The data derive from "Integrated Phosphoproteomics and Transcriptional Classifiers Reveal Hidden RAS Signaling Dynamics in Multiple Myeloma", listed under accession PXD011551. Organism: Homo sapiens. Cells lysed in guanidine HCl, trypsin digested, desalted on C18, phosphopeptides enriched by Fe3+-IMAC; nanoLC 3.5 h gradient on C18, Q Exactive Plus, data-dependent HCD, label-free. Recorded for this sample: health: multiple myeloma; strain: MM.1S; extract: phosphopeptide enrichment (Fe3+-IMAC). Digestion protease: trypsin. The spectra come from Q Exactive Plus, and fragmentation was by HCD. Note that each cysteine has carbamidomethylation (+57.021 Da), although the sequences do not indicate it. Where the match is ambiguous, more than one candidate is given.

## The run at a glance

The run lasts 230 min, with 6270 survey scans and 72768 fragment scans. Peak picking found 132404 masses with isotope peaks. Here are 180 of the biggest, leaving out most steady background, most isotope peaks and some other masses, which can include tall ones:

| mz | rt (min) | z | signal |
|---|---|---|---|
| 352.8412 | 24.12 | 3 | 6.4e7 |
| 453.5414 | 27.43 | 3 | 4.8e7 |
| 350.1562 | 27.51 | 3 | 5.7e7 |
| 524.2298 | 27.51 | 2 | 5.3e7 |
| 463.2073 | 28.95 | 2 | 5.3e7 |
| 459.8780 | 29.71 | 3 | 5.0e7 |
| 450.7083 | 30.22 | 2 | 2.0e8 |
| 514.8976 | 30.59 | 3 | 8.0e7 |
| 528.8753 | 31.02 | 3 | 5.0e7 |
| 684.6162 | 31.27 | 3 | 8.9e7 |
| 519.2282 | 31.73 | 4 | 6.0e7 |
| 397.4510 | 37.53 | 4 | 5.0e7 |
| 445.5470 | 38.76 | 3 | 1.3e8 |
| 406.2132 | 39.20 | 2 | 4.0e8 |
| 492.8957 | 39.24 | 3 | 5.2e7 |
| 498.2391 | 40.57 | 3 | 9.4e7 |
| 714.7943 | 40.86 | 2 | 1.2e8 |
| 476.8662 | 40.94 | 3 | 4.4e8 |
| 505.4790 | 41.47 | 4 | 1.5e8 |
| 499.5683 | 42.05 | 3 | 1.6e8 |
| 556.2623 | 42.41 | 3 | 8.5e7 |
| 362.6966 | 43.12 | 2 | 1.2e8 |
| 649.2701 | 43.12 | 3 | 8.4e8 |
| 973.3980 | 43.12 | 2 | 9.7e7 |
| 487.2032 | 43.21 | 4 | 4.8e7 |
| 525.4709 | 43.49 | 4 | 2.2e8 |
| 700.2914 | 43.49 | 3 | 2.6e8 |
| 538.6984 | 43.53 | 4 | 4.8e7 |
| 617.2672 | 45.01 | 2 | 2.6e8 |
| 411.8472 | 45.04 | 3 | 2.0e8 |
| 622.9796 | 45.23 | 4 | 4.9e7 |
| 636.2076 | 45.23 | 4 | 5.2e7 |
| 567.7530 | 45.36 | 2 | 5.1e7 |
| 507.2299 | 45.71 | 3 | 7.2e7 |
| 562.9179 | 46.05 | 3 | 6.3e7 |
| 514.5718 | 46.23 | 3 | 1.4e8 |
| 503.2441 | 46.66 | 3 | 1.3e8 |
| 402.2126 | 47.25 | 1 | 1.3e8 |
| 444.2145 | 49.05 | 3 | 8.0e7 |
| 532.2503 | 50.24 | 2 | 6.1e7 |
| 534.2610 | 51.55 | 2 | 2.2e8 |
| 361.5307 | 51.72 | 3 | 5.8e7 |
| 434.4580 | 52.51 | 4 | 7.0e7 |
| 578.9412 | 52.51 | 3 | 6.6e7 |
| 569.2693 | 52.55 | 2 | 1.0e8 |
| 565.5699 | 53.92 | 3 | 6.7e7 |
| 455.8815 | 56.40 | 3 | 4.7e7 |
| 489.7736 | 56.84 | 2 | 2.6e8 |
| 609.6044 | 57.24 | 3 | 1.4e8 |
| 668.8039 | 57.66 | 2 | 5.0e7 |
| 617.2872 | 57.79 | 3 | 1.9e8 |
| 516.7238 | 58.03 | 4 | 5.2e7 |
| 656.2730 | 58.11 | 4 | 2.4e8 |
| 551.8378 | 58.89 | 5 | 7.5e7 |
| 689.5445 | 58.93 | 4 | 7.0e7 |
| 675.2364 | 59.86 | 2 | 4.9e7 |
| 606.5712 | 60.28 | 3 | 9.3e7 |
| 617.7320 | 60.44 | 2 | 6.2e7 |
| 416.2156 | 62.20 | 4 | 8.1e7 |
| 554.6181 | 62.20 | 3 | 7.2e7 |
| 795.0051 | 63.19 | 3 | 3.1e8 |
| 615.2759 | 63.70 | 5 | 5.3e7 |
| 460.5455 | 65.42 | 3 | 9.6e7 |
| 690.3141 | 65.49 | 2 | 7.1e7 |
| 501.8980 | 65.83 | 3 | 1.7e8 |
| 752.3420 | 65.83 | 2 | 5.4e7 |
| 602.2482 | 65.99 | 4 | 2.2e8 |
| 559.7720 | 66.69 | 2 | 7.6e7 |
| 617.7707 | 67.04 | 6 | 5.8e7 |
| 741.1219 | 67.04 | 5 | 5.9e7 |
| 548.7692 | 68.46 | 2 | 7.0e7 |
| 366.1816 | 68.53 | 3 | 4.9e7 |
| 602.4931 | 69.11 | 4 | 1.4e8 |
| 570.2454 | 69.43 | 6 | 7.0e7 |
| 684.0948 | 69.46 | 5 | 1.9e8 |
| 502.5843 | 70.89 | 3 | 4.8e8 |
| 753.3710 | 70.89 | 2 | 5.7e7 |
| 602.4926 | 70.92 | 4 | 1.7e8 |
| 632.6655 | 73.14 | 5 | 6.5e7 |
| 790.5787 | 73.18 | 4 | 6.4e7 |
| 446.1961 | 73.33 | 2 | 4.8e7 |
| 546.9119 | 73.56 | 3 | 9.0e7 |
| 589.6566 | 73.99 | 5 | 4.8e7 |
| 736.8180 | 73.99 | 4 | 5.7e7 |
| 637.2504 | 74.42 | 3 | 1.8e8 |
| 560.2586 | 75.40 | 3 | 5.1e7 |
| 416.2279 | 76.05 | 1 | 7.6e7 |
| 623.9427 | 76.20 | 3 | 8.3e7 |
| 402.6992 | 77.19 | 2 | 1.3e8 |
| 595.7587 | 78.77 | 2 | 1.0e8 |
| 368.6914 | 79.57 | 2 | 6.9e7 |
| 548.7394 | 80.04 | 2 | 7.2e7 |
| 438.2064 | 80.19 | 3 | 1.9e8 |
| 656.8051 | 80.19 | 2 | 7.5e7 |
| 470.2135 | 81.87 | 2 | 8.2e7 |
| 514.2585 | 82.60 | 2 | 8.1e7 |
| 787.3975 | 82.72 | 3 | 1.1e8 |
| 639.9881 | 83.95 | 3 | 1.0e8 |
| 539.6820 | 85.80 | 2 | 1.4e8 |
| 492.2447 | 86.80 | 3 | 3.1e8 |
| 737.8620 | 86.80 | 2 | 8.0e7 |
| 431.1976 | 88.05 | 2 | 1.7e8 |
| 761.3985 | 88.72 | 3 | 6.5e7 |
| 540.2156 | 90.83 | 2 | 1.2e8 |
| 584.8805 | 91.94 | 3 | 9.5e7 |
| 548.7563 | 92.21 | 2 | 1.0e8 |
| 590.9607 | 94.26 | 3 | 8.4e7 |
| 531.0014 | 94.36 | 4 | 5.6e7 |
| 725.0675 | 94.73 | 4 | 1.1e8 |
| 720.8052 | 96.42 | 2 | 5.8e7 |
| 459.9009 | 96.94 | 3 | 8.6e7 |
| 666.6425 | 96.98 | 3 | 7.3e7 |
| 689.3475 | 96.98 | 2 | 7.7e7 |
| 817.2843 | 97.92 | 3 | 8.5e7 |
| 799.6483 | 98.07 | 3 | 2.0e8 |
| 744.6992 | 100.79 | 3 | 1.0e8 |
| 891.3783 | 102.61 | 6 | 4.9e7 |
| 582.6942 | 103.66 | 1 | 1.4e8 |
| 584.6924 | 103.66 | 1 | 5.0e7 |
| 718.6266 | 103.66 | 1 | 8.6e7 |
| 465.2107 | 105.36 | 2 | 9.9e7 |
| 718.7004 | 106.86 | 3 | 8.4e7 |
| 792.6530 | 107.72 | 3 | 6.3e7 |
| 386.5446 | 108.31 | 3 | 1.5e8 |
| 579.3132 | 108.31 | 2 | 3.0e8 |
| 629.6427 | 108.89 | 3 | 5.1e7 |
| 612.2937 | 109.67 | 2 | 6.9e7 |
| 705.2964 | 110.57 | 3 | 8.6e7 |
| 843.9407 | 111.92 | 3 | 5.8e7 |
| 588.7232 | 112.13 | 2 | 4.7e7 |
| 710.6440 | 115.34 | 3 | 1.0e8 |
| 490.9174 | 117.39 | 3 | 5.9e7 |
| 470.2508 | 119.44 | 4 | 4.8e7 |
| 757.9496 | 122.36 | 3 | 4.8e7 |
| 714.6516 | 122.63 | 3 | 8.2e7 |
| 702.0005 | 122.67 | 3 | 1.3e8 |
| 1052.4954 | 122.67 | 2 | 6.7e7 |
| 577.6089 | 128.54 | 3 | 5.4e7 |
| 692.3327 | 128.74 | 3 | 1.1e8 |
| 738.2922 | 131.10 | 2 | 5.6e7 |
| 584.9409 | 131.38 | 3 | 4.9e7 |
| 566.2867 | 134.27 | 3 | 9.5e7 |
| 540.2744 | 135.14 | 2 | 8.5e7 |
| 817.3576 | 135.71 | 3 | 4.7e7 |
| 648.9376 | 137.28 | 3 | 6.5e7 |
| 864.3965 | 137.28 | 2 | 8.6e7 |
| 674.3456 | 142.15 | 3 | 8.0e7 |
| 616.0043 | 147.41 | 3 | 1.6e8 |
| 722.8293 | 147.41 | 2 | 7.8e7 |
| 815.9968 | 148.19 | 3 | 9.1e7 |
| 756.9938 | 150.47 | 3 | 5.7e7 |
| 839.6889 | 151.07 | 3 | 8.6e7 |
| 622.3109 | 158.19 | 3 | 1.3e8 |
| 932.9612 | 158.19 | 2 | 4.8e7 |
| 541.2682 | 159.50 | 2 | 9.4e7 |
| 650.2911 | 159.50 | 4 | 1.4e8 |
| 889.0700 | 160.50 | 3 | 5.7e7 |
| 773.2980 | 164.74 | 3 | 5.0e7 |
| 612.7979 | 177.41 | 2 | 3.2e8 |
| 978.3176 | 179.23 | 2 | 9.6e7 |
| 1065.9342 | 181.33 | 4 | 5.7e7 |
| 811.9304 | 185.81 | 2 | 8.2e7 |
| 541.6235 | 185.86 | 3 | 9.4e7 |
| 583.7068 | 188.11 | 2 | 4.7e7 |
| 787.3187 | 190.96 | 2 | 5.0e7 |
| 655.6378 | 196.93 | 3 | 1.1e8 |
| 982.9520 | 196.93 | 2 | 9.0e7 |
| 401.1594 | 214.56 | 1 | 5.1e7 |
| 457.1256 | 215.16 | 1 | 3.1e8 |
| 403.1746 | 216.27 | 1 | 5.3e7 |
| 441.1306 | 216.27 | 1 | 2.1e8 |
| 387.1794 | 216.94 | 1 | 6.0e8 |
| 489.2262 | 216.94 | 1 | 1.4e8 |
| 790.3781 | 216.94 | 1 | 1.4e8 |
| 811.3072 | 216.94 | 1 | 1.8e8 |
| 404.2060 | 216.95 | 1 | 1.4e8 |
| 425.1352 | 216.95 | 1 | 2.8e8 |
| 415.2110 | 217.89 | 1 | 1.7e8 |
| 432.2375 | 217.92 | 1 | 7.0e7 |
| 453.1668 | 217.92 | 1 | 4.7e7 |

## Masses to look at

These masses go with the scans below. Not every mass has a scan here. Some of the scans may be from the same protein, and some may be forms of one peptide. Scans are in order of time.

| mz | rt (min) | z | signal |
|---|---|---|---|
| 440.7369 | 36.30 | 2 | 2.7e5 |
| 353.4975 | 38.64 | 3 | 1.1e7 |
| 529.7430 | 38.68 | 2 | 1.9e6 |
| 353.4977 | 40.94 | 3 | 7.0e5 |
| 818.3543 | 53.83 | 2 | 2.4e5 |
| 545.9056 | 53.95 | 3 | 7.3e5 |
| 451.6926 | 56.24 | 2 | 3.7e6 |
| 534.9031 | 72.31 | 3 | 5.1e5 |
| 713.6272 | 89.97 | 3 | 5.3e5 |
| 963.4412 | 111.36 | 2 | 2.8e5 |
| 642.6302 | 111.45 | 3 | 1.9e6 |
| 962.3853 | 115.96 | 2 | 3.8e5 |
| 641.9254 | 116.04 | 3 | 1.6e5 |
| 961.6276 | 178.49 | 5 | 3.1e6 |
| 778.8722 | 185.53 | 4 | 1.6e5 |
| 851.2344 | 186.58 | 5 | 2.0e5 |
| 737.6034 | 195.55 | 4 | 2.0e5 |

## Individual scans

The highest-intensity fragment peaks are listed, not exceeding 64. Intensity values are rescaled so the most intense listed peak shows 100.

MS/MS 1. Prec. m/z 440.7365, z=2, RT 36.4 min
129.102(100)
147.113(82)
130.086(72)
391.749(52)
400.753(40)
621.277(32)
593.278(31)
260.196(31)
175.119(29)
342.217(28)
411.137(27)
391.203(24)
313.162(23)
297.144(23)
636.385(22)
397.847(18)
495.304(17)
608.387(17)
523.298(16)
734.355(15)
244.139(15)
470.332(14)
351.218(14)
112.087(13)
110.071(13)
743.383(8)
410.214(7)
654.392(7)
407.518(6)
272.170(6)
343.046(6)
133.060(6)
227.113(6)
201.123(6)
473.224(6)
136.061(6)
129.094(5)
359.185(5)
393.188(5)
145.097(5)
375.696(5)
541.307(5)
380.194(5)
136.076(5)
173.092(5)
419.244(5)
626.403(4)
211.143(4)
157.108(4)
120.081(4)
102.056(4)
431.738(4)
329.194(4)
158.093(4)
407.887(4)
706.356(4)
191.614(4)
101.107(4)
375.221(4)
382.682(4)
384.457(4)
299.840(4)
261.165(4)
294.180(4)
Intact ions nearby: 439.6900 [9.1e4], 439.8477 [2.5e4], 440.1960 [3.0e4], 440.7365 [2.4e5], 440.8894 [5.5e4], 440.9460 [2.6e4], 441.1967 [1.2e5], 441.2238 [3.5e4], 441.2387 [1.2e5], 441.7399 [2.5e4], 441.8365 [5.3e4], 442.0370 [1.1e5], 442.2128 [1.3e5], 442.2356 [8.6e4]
Assigned peaks: {"y(1) +K": 147.113, "y(2) +L": 260.196, "y(4) +PL": 470.332, "b(2) +SR": 244.139, "b(3) +S(ph)": 411.137, "b(5) +PL": 621.277, "b(6) +L": 734.355, "y(1)-H2O": 129.102, "y(1)-NH3": 130.086, "b(2)-NH3": 227.113, "b(3)-H3PO4": 313.162, "b(4)-H3PO4": 410.214, "b(5)-H3PO4": 523.298, "b(6)-H3PO4": 636.385, "a(5)": 593.278, "precursor-H3PO4++": 391.749, "internal PL": 211.143, "immonium K": 101.107, "immonium R-NH3": 112.087}
Candidate sequences:
  SRS(ph)PLLK, 98%
Protein: Coiled-coil domain-containing protein 149 (CCDC149, Q6ZUS6)

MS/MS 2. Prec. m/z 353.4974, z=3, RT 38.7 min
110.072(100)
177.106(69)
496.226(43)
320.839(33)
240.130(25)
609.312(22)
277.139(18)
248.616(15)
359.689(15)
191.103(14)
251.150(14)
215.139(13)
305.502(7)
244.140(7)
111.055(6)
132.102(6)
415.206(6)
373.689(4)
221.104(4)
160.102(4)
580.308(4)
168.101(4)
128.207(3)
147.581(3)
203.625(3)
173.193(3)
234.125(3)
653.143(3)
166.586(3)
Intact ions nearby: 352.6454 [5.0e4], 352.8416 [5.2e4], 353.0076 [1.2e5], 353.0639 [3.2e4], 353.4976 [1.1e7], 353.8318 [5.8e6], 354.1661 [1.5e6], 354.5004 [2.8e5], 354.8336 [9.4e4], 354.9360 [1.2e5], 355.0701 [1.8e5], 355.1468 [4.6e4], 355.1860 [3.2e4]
Assigned peaks: {"y(1) +L": 132.102, "b(2) +RS": 244.140, "b(3)++ +H": 191.103, "b(4) +D": 496.226, "b(4)++": 248.616, "b(5) +L": 609.312, "b(6)++ +H": 373.689, "y(2)-H3PO4": 215.139, "y(5)-H3PO4": 580.308, "b(7)-H3PO4++": 415.206, "precursor-H3PO4+++": 320.839, "internal LH": 251.150, "immonium H": 110.072}
Candidate sequences:
  RSHDLHT(ph)L, 99%
Protein: Arf-GAP with coiled-coil, ANK repeat and PH domain-containing protein 1 (ACAP1, Q15027)

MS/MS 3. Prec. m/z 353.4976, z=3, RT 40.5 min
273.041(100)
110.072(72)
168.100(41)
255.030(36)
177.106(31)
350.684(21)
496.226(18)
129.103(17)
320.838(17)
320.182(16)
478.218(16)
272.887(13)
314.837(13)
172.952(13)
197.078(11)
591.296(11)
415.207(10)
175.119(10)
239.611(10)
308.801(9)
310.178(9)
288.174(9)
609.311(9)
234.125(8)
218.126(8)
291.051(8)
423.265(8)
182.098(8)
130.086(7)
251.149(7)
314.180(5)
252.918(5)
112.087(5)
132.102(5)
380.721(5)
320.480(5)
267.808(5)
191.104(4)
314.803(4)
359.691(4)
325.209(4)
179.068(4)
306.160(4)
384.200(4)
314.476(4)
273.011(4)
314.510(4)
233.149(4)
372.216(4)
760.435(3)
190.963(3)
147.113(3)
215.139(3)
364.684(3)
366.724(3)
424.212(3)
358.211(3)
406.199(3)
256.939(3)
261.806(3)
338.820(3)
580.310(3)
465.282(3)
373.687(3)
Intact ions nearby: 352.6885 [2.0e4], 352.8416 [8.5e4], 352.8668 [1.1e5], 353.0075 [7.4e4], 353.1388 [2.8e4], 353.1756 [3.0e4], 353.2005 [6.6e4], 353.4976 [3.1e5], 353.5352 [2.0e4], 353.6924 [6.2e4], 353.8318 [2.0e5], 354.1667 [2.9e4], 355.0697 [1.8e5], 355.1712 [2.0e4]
Assigned peaks: {"y(1) +L": 132.102, "y(2) +T": 233.149, "y(2)-H2O": 215.139, "y(4)-H2O": 465.282, "y(5)-H2O": 580.310, "b(3)-H3PO4++": 182.098, "b(4)-H3PO4": 478.218, "b(4)-H3PO4++": 239.611, "b(5)-H3PO4": 591.296, "b(6)-H3PO4++": 364.684, "b(7)-H3PO4++": 415.207, "precursor-H3PO4+++": 320.838, "immonium H": 110.072, "immonium R-NH3": 112.087}
Candidate sequences:
  RS(ph)HDLHTL, 80%
  RSHDLHT(ph)L, 20%
The peaks do not settle the modification site.
Protein: Arf-GAP with coiled-coil, ANK repeat and PH domain-containing protein 1 (ACAP1, Q15027)

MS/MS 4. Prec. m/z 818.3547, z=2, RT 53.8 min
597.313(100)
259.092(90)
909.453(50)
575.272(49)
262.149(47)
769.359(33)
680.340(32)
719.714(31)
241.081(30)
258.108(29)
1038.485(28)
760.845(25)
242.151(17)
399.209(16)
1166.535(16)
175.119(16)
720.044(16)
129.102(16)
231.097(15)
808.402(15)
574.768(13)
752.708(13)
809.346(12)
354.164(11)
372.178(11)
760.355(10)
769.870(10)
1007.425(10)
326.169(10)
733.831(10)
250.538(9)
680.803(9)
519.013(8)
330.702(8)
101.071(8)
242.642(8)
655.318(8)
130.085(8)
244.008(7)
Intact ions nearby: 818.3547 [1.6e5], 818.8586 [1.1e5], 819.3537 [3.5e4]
Assigned peaks: {"y(1) +R": 175.119, "y(2) +S": 262.149, "y(3) +H": 399.209, "y(5) +PT": 597.313, "y(8) +TQT(ph)": 1007.425, "b(2) +EE": 259.092, "b(3) +I": 372.178, "y(6)-H3PO4": 680.340, "y(7)-H3PO4": 808.402, "y(8)-H3PO4": 909.453, "y(10)-H3PO4": 1166.535, "y(11)-NH3++": 680.803, "b(2)-H2O": 241.081, "b(3)-H2O": 354.164, "b(9)-H3PO4": 1038.485, "a(2)": 231.097, "precursor-H3PO4++": 769.359, "precursor-H2O++": 809.346, "internal IQ": 242.151, "internal QE": 258.108, "immonium Q": 101.071}
Candidate sequences:
  EEIQETQT(ph)PTHSR, 98%
Protein: MKI67 FHA domain-interacting nucleolar phosphoprotein (NIFK, Q9BYG3)

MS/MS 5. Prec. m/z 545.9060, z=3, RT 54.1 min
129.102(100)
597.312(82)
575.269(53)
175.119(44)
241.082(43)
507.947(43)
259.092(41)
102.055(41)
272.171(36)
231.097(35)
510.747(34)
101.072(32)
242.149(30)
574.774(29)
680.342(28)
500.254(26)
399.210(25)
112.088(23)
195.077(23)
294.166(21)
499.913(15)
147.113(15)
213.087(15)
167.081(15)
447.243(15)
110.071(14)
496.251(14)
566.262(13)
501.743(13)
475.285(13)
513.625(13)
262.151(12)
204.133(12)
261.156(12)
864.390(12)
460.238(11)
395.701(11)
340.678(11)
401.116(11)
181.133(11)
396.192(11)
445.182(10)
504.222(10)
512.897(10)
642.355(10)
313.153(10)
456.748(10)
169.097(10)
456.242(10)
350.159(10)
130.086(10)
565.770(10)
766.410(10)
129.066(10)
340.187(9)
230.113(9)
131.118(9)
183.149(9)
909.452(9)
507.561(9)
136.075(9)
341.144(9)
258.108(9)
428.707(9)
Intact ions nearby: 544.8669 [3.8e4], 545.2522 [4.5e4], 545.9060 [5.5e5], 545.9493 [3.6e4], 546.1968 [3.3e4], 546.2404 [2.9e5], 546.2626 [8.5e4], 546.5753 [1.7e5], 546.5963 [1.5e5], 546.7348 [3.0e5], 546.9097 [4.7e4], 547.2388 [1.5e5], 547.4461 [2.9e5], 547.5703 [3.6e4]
The same neutral mass as scan 4, in a different charge state and at about the same time. The peaks in common include that scan's b(2), y(1), y(2), y(3) and y(5).
Assigned peaks: {"y(1) +R": 175.119, "y(2) +S": 262.151, "y(3) +H": 399.210, "y(4) +T": 500.254, "y(5) +P": 597.312, "y(8)++ +TQT(ph)": 504.222, "b(2) +EE": 259.092, "y(6)-H3PO4": 680.342, "y(6)-H3PO4++": 340.678, "y(7)-NH3++": 445.182, "y(8)-H3PO4": 909.452, "b(2)-H2O": 241.082, "a(1)": 102.055, "a(2)": 231.097, "immonium Q": 101.072, "immonium H": 110.071, "immonium R-NH3": 112.088}
Candidate sequences:
  EEIQETQT(ph)PTHSR, 98%
Protein: MKI67 FHA domain-interacting nucleolar phosphoprotein (NIFK, Q9BYG3)

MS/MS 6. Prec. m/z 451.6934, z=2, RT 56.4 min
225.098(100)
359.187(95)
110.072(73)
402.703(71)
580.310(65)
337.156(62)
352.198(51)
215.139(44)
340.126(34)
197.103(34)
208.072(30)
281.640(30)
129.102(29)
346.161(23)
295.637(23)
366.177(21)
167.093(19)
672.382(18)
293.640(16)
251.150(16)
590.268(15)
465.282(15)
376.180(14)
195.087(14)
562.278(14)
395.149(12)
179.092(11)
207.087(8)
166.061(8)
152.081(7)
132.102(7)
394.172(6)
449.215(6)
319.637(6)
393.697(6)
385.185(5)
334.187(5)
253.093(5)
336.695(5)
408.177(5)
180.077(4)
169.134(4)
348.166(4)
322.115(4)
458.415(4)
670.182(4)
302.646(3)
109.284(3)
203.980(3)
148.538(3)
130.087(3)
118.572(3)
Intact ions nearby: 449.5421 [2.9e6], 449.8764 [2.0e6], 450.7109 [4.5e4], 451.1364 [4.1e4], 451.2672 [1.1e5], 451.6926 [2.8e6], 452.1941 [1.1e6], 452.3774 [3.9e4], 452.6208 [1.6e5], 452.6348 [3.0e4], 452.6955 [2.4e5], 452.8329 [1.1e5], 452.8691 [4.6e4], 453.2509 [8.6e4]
Against scan 2, the neutral mass is about 156.10 Da lighter. Recurring here: that scan's y(1). Moved by the same mass, divided by the ion's charge: that scan's b(4) to 340.126 (b(3) here), b(6)++ to 295.637 (b(5)++ here).
Assigned peaks: {"y(1) +L": 132.102, "y(6)++": 408.177, "b(2) +SH": 225.098, "b(3) +D": 340.126, "b(5) +LH": 590.268, "b(5)++": 295.637, "y(2)-H3PO4": 215.139, "y(3)-H3PO4": 352.198, "y(4)-H3PO4": 465.282, "y(5)-H3PO4": 580.310, "y(6)-H3PO4++": 359.187, "b(2)-H2O": 207.087, "b(3)-H2O": 322.115, "b(6)-H3PO4++": 337.156, "a(2)": 197.103, "precursor-H3PO4++": 402.703, "internal LH": 251.150, "internal HD": 253.093, "internal HDL": 366.177, "immonium H": 110.072}
Candidate sequences:
  SHDLHT(ph)L, 99%
Protein: Arf-GAP with coiled-coil, ANK repeat and PH domain-containing protein 1 (ACAP1, Q15027)

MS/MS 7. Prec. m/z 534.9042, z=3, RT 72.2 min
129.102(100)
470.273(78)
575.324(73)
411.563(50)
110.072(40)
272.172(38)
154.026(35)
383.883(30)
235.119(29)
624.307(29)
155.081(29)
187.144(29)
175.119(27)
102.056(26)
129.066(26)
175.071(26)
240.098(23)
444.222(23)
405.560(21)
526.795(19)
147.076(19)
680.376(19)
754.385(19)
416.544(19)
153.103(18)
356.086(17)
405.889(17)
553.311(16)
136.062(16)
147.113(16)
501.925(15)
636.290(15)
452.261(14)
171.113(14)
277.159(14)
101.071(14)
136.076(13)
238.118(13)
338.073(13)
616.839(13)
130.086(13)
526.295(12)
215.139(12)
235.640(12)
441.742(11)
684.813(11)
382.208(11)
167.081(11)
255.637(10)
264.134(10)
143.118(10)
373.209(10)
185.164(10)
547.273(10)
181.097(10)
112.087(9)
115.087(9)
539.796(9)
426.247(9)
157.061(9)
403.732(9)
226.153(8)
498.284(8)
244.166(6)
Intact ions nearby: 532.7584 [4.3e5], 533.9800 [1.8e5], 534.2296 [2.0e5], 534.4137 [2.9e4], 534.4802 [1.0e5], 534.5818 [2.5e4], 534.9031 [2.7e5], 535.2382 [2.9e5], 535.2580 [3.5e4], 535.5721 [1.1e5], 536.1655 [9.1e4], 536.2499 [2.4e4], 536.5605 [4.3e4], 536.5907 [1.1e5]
Assigned peaks: {"y(1) +R": 175.119, "y(2) +P": 272.172, "y(4) +PT": 470.273, "y(4)++": 235.640, "y(9)++": 547.273, "y(11)++ +PG": 624.307, "y(11)+++": 416.544, "b(2) +SS": 175.071, "b(3) +T(ph)": 356.086, "y(4)-H2O": 452.261, "y(5)-H3PO4": 553.311, "y(5)-H3PO4++": 277.159, "y(7)-H3PO4": 754.385, "y(8)-H3PO4++": 441.742, "y(9)-H3PO4++": 498.284, "y(10)-H3PO4++": 526.795, "y(11)-H3PO4++": 575.324, "b(2)-H2O": 157.061, "b(3)-H2O": 338.073, "a(2)": 147.076, "immonium R-NH3": 112.087}
Candidate sequences:
  SST(ph)PGLKSNT(ph)PTPR, 55%
  S(ph)STPGLKSNT(ph)PTPR, 25%
  SS(ph)TPGLKSNT(ph)PTPR, 10%
The peaks do not settle the modification site.
Protein: Transducin-like enhancer protein 3 (TLE3, Q04726)

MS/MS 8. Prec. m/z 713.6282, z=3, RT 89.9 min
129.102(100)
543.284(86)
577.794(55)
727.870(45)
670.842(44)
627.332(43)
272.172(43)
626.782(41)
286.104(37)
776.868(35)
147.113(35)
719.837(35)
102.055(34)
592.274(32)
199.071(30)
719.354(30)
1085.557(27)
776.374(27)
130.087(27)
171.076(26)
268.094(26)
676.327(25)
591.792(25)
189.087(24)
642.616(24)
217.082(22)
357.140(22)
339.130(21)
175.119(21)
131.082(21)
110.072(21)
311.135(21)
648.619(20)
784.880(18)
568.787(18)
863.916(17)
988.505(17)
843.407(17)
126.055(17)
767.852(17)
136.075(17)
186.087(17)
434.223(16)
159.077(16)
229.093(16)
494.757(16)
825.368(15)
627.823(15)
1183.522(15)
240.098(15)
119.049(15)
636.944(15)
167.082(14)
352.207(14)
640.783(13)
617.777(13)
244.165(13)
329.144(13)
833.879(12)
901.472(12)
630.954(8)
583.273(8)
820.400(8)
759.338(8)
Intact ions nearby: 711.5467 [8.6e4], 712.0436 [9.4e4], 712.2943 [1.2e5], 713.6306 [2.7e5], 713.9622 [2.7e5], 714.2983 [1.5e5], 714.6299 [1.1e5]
Assigned peaks: {"y(1) +K": 147.113, "y(4) +ASE": 434.223, "y(6)++ +LR": 352.207, "y(10)": 1183.522, "y(10)++": 592.274, "b(2) +ES": 217.082, "y(1)-H2O": 129.102, "y(1)-NH3": 130.087, "y(8)-H3PO4": 901.472, "y(9)-H3PO4": 988.505, "y(9)-H3PO4++": 494.757, "y(10)-H3PO4": 1085.557, "y(10)-H3PO4++": 543.284, "y(10)-H2O++": 583.273, "y(11)-H3PO4++": 626.782, "y(13)-H3PO4++": 719.837, "y(15)-H3PO4++": 833.879, "b(2)-H2O": 199.071, "b(3)-H2O": 286.104, "b(4)-H2O": 357.140, "a(1)": 102.055, "a(2)": 189.087}
Candidate sequences:
  ESSANNSVS(ph)PSES(ph)LRASEK, 50%
  ESSANNSVS(ph)PS(ph)ESLRASEK, 40%
The peaks do not settle the modification site.
Protein: Transducin-like enhancer protein 3 (TLE3, Q04726)

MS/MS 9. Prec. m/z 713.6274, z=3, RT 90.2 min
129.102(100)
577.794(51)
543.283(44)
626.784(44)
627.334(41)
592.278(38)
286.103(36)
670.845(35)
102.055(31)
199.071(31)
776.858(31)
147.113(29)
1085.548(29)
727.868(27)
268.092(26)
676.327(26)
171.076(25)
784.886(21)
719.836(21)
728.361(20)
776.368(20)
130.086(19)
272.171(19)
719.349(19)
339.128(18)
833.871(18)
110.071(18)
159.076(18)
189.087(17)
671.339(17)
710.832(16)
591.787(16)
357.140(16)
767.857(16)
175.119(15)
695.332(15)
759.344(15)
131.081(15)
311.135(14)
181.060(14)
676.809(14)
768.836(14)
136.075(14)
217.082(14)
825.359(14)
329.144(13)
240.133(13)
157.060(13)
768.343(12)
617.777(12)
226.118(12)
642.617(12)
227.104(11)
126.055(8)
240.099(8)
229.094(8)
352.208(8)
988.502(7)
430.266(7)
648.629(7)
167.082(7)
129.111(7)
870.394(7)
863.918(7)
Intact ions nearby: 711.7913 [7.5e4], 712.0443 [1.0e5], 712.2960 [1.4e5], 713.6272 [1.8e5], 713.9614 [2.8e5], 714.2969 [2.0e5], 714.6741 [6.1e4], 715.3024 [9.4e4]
Assigned peaks: {"y(1) +K": 147.113, "y(6)++": 352.208, "y(7) +S(ph)": 870.394, "y(10)++ +PSE": 592.278, "y(13)++ +SVS(ph)": 768.836, "b(2) +ES": 217.082, "y(1)-H2O": 129.102, "y(1)-NH3": 130.086, "y(9)-H3PO4": 988.502, "y(10)-H3PO4": 1085.548, "y(10)-H3PO4++": 543.283, "y(11)-H3PO4++": 626.784, "y(12)-H3PO4++": 676.327, "y(13)-H3PO4++": 719.836, "y(14)-H3PO4++": 776.858, "y(15)-H3PO4++": 833.871, "b(2)-H2O": 199.071, "b(3)-H2O": 286.103, "b(4)-H2O": 357.140, "a(1)": 102.055, "a(2)": 189.087}
Candidate sequences:
  ESSANNSVS(ph)PSES(ph)LRASEK, 60%
  ESSANNSVS(ph)PS(ph)ESLRASEK, 25%
  ESSANNSVS(ph)PSESLRAS(ph)EK, 10%
The peaks do not settle the modification site.
Protein: Transducin-like enhancer protein 3 (TLE3, Q04726)

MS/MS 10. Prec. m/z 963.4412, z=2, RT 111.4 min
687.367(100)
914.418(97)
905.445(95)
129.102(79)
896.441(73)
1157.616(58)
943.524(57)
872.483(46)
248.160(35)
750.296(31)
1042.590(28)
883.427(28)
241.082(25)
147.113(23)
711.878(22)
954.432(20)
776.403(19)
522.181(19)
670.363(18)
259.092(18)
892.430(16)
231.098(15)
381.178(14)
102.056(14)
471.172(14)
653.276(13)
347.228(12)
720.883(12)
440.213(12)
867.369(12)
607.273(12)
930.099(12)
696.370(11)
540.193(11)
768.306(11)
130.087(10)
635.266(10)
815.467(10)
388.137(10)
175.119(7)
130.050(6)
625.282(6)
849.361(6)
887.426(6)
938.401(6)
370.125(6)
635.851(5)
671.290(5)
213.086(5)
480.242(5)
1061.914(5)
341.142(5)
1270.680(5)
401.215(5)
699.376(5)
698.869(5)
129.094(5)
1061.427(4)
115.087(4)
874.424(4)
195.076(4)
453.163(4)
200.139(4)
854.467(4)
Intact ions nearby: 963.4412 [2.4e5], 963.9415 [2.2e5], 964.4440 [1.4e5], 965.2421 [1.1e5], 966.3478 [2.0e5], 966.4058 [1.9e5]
Assigned peaks: {"y(1) +K": 147.113, "y(2) +T": 248.160, "y(3) +V": 347.228, "y(6) +PNE": 687.367, "y(7) +K": 815.467, "y(8) +G": 872.483, "y(9) +A": 943.524, "y(10) +V": 1042.590, "y(11) +D": 1157.616, "y(12)++ +I": 635.851, "b(2) +EE": 259.092, "b(3) +E": 388.137, "y(1)-H2O": 129.102, "y(1)-NH3": 130.087, "y(8)-H2O": 854.467, "y(13)-H3PO4++": 670.363, "y(14)-H3PO4++": 720.883, "b(2)-H2O": 241.082, "b(3)-H2O": 370.125, "b(4)-H2O": 471.172, "b(6)-H3PO4": 671.290, "a(1)": 102.056, "a(2)": 231.098, "precursor-H2O++": 954.432, "internal PNEV": 440.213}
Candidate sequences:
  EEETS(ph)IDVAGKPNEVTK, 90%
  EEET(ph)SIDVAGKPNEVTK, 10%
The peaks do not settle the modification site.
Protein: Monocarboxylate transporter 1 (SLC16A1, P53985)

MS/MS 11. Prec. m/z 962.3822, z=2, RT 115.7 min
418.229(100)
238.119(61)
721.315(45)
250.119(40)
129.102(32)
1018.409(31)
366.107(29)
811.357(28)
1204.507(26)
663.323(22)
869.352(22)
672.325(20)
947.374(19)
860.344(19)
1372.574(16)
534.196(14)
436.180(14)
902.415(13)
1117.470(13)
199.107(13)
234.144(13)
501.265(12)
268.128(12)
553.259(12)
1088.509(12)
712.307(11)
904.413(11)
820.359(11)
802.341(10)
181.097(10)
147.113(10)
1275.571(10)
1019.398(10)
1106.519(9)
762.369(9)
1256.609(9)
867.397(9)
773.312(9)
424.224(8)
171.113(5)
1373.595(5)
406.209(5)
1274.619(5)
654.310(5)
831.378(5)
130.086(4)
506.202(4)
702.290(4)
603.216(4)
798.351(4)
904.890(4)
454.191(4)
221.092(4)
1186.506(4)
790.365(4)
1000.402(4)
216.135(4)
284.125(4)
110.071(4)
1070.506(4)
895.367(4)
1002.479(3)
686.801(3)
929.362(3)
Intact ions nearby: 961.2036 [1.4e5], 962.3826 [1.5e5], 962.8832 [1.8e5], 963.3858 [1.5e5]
Assigned peaks: {"y(1) +K": 147.113, "y(2) +S": 234.144, "y(4) +PS": 418.229, "y(7) +SST(ph)": 773.312, "y(8) +S": 860.344, "y(9) +S": 947.374, "y(10) +A": 1018.409, "y(11) +V": 1117.470, "y(12) +S": 1204.507, "y(14)++ +PA": 686.801, "y(17)++ +PTS(ph)": 869.352, "b(3) +DAP": 284.125, "y(1)-H2O": 129.102, "y(1)-NH3": 130.086, "y(2)-H2O": 216.135, "y(5)-H3PO4": 501.265, "y(8)-H3PO4": 762.369, "y(9)-H2O": 929.362, "y(10)-H2O": 1000.402, "y(12)-H3PO4": 1106.519, "y(12)-H2O": 1186.506, "y(14)-H3PO4": 1274.619, "y(15)-H3PO4++": 721.315, "y(17)-H3PO4++": 820.359, "b(5)-H3PO4": 454.191, "internal VA": 171.113, "internal PT-H2O": 181.097, "internal PT": 199.107, "internal PTS(ph)": 366.107, "internal PTS(ph)PA": 534.196}
Candidate sequences:
  DAPTS(ph)PASVASSSST(ph)PSSK, 85%
  DAPTS(ph)PASVASSSS(ph)TPSSK, 5%
The peaks do not settle the modification site.
Protein: Transducin-like enhancer protein 3 (TLE3, Q04726)

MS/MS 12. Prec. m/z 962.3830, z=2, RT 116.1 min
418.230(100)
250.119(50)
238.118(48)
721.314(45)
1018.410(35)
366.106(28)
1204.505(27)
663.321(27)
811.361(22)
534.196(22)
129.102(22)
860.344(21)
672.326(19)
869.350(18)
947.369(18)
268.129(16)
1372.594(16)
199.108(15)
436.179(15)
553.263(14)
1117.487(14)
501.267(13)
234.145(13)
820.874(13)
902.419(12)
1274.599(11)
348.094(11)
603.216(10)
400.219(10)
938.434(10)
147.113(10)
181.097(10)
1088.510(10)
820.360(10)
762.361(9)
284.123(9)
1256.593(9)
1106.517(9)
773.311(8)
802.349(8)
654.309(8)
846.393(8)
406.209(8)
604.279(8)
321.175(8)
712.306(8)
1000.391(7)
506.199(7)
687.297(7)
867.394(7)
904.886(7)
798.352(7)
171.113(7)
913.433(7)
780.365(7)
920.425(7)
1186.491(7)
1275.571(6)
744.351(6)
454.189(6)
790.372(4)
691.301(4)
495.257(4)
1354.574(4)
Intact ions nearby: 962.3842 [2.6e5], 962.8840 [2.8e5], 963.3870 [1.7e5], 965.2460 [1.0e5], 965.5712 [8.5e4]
Same precursor as scan 11 and at about the same time. Shared peaks include scan 11's y(4), y(7), y(8), y(9), y(10), y(11), y(12) and y(17)++.
Assigned peaks: {"y(1) +K": 147.113, "y(2) +S": 234.145, "y(3) +S": 321.175, "y(4) +P": 418.230, "y(7) +SST(ph)": 773.311, "y(8) +S": 860.344, "y(9) +S": 947.369, "y(10) +A": 1018.410, "y(11) +V": 1117.487, "y(12) +S": 1204.505, "y(13) +A": 1275.571, "y(14) +P": 1372.594, "y(17)++ +PTS(ph)": 869.350, "y(18)++ +A": 904.886, "b(3) +DAP": 284.123, "y(1)-H2O": 129.102, "y(4)-H2O": 400.219, "y(5)-H3PO4": 501.267, "y(8)-H3PO4": 762.361, "y(10)-H3PO4": 920.425, "y(10)-H2O": 1000.391, "y(12)-H3PO4": 1106.517, "y(12)-H2O": 1186.491, "y(14)-H3PO4": 1274.599, "y(14)-H2O": 1354.574, "y(15)-H3PO4++": 721.314, "y(17)-H3PO4++": 820.360, "b(5)-H3PO4": 454.189, "internal VA": 171.113, "internal PT-H2O": 181.097, "internal PT": 199.108, "internal PTS(ph)-H2O": 348.094, "internal PTS(ph)": 366.106, "internal PTS(ph)PA": 534.196}
Candidate sequences:
  DAPTS(ph)PASVASSSST(ph)PSSK, 85%
  another sequence or form, 15%
Protein: Transducin-like enhancer protein 3 (TLE3, Q04726)

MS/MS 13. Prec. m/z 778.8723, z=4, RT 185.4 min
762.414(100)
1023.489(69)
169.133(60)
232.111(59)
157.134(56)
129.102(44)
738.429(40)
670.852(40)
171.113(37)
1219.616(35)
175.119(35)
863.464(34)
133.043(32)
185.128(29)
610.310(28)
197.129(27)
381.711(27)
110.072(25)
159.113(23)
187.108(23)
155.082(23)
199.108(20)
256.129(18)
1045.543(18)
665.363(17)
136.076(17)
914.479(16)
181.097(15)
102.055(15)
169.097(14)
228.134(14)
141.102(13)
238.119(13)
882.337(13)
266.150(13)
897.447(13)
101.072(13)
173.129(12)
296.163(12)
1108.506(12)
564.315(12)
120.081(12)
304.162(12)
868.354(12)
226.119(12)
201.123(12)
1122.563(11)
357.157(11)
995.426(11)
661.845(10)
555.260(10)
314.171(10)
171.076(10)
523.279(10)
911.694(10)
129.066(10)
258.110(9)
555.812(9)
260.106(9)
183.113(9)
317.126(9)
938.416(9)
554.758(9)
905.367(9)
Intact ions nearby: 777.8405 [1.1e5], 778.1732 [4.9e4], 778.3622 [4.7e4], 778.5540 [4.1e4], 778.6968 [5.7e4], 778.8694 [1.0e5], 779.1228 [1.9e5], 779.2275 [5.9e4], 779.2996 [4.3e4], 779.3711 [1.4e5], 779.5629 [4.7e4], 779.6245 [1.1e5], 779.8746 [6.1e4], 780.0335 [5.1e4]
Assigned peaks: {"y(1) +R": 175.119, "y(2) +E": 304.162, "y(4) +FL": 564.315, "y(5) +T": 665.363, "y(6) +P": 762.414, "y(6)++": 381.711, "y(7) +T": 863.464, "y(8) +C": 1023.489, "y(9) +V": 1122.563, "y(10) +P": 1219.616, "y(10)++": 610.310, "b(2) +VS": 187.108, "b(2)-H2O": 169.097, "b(3)-H2O": 226.119, "b(18)-H2O++": 938.416, "a(2)": 159.113, "internal GPT-H2O": 238.119, "internal GPT": 256.129, "internal PTP": 296.163, "internal PVC": 357.157, "internal PTPVC": 555.260, "immonium Q": 101.072, "immonium E": 102.055, "immonium F": 120.081, "immonium C(cam)": 133.043}
Candidate sequences:
  VSGTLDT(ph)PEKTVDSQGPTPVCTPTFLER, 45%
  VSGTLDTPEKTVDS(ph)QGPTPVCTPTFLER, 10%
  VSGTLDTPEKTVDSQGPT(ph)PVCTPTFLER, 10%
  VSGT(ph)LDTPEKTVDSQGPTPVCTPTFLER, 10%
  another sequence or form, 25%
The peaks do not settle the modification site.
Protein: MKI67 FHA domain-interacting nucleolar phosphoprotein (NIFK, Q9BYG3), if the peptide is right

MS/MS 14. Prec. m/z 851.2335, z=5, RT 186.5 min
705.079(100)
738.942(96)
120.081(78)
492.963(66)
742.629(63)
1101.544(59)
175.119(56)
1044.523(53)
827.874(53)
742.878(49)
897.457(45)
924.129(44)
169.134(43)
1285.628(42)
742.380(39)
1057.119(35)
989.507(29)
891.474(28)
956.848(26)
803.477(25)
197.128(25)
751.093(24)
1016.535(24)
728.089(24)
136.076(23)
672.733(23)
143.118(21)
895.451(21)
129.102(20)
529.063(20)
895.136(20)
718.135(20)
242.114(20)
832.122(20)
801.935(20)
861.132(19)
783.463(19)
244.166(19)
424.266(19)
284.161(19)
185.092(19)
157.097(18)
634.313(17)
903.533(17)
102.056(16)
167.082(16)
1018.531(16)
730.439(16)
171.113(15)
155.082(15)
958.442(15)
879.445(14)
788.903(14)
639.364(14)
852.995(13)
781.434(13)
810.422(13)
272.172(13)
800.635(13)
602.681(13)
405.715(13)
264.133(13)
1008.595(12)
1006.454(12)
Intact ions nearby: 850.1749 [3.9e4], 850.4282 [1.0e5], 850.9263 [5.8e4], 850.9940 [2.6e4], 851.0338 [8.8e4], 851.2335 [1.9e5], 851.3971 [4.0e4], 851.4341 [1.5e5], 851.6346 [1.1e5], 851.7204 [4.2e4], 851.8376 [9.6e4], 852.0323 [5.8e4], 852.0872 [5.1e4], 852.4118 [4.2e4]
Assigned peaks: {"y(1) +R": 175.119, "y(6)": 730.439, "y(13)++": 738.942, "y(13)+++": 492.963, "y(14)++ +E": 803.477, "y(15)++ +V": 852.995, "y(16)++ +T": 903.533, "y(16)+++": 602.681, "y(18)++ +PL": 1008.595, "y(18)+++": 672.733, "y(19)++ +P": 1057.119, "y(19)+++": 705.079, "y(25)+++": 924.129, "y(27)+++ +PV": 989.507, "b(4)": 424.266, "b(6) +SQ": 639.364, "b(8) +NG": 810.422, "b(8)++": 405.715, "b(9) +S": 897.457, "b(10) +F": 1044.523, "b(11) +G": 1101.544, "b(13) +PS": 1285.628, "b(9)-H2O": 879.445, "b(13)-H2O++": 634.313, "a(10)": 1016.535, "internal GP": 155.082, "internal PS-CO": 157.097, "internal PS-H2O": 167.082, "internal PV-CO": 169.134, "internal PS": 185.092, "internal PV": 197.128, "internal GPS": 242.114, "internal SPV": 284.161, "immonium E": 102.056, "immonium F": 120.081}
Candidate sequences:
  RGPLSQNGSFGPSPVSGGECS(ph)PPLTVEPPVRPLSATLNRR selected as M+1, 60%
  RGPLSQNGSFGPSPVS(ph)GGECSPPLTVEPPVRPLSATLNRR selected as M+1, 15%
  RGPLSQNGSFGPS(ph)PVSGGECSPPLTVEPPVRPLSATLNRR selected as M+1, 10%
The peaks do not settle the modification site.
Protein: Transport and Golgi organization protein 1 homolog (MIA3, Q5JRA6)

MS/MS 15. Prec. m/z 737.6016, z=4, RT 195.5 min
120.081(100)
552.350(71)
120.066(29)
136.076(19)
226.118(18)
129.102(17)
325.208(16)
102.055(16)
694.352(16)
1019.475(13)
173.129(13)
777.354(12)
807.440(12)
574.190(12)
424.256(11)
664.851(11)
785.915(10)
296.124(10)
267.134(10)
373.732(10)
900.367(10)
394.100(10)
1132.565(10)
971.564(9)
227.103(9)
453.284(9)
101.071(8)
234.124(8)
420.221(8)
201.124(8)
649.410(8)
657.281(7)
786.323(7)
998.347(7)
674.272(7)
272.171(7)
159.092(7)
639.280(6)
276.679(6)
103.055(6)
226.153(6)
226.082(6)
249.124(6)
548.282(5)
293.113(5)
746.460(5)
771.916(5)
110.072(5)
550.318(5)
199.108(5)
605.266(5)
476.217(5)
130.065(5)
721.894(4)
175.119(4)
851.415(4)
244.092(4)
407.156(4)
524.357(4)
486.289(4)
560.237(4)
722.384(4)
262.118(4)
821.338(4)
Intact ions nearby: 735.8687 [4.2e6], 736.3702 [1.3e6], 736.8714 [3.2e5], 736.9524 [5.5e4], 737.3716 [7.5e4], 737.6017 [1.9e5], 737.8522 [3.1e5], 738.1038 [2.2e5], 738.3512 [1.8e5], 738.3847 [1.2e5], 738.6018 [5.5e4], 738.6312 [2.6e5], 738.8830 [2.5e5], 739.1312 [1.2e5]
Assigned peaks: {"y(1) +T": 120.066, "y(2) +F": 267.134, "b(2) +KP": 226.153, "b(4) +QV": 453.284, "b(5) +V": 552.350, "b(5)++": 276.679, "b(6) +P": 649.410, "b(6)++": 325.208, "b(7) +P": 746.460, "b(7)++": 373.732, "b(9) +PQ": 971.564, "b(9)++": 486.289, "b(10)++ +Q": 550.318, "b(12)++ +ND": 664.851, "b(14)++ +LE": 785.915, "y(1)-H2O": 102.055, "y(2)-H2O": 249.124, "a(5)": 524.357, "internal PT": 199.108, "internal EN-H2O": 226.082, "internal PQ": 226.118, "internal PE": 227.103, "internal NF-CO": 234.124, "internal EN": 244.092, "internal NF": 262.118, "internal YE": 293.113, "internal PES(ph)": 394.100, "internal YEN": 407.156, "internal PPPQ": 420.221, "internal PQVV": 424.256, "internal PPPQQ": 548.282, "immonium Q": 101.071, "immonium F": 120.081, "immonium Y": 136.076}
Candidate sequences:
  KPQVVPPPQQNDLEIPES(ph)PTYENFT, 65%
  KPQVVPPPQQNDLEIPESPTY(ph)ENFT, 10%
  KPQVVPPPQQNDLEIPESPT(ph)YENFT, 5%
The peaks do not settle the modification site.
Protein: T-lymphocyte surface antigen Ly-9 (LY9, Q9HBG7)

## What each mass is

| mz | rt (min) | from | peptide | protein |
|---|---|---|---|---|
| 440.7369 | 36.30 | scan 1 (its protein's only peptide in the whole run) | SRS(ph)PLLK | CCDC149 (rests on one peptide) |
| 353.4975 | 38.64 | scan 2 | RSHDLHT(ph)L | ACAP1 |
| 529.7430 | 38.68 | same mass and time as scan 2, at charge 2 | RSHDLHT(ph)L | ACAP1 |
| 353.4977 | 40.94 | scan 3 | RS(ph)HDLHTL (site uncertain) | ACAP1 |
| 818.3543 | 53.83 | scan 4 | EEIQETQT(ph)PTHSR | NIFK |
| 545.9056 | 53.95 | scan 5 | EEIQETQT(ph)PTHSR | NIFK |
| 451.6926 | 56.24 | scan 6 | SHDLHT(ph)L | ACAP1 |
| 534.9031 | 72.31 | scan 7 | SST(ph)PGLKSNT(ph)PTPR (site uncertain) | TLE3 |
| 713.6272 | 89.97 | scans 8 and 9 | ESSANNSVS(ph)PSES(ph)LRASEK (site uncertain) | TLE3 |
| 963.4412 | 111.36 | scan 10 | EEETS(ph)IDVAGKPNEVTK (site uncertain) | SLC16A1 |
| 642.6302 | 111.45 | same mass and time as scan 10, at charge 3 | EEETS(ph)IDVAGKPNEVTK (site uncertain) | SLC16A1 |
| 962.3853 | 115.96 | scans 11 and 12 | DAPTS(ph)PASVASSSST(ph)PSSK | TLE3 |
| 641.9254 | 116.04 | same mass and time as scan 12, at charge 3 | DAPTS(ph)PASVASSSST(ph)PSSK | TLE3 |
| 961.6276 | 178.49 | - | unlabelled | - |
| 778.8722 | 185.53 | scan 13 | VSGTLDT(ph)PEKTVDSQGPTPVCTPTFLER (only a guess) | NIFK, if the peptide is right |
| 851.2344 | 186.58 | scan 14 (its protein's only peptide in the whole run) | RGPLSQNGSFGPSPVSGGECS(ph)PPLTVEPPVRPLSATLNRR selected as M+1 (site uncertain) | MIA3 (rests on one peptide) |
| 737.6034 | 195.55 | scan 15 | KPQVVPPPQQNDLEIPES(ph)PTYENFT (site uncertain) | LY9 |

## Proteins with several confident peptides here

- Scans 2, 3 and 6: 2 peptides of Arf-GAP with coiled-coil, ANK repeat and PH domain-containing protein 1 (ACAP1, Q15027). These scans cover residues 733-740 of its 740 residues.
- Scans 7, 8, 9, 11 and 12: 3 peptides of Transducin-like enhancer protein 3 (TLE3, Q04726). These scans cover residues 195-213, 282-300 and 310-323 of its 772 residues.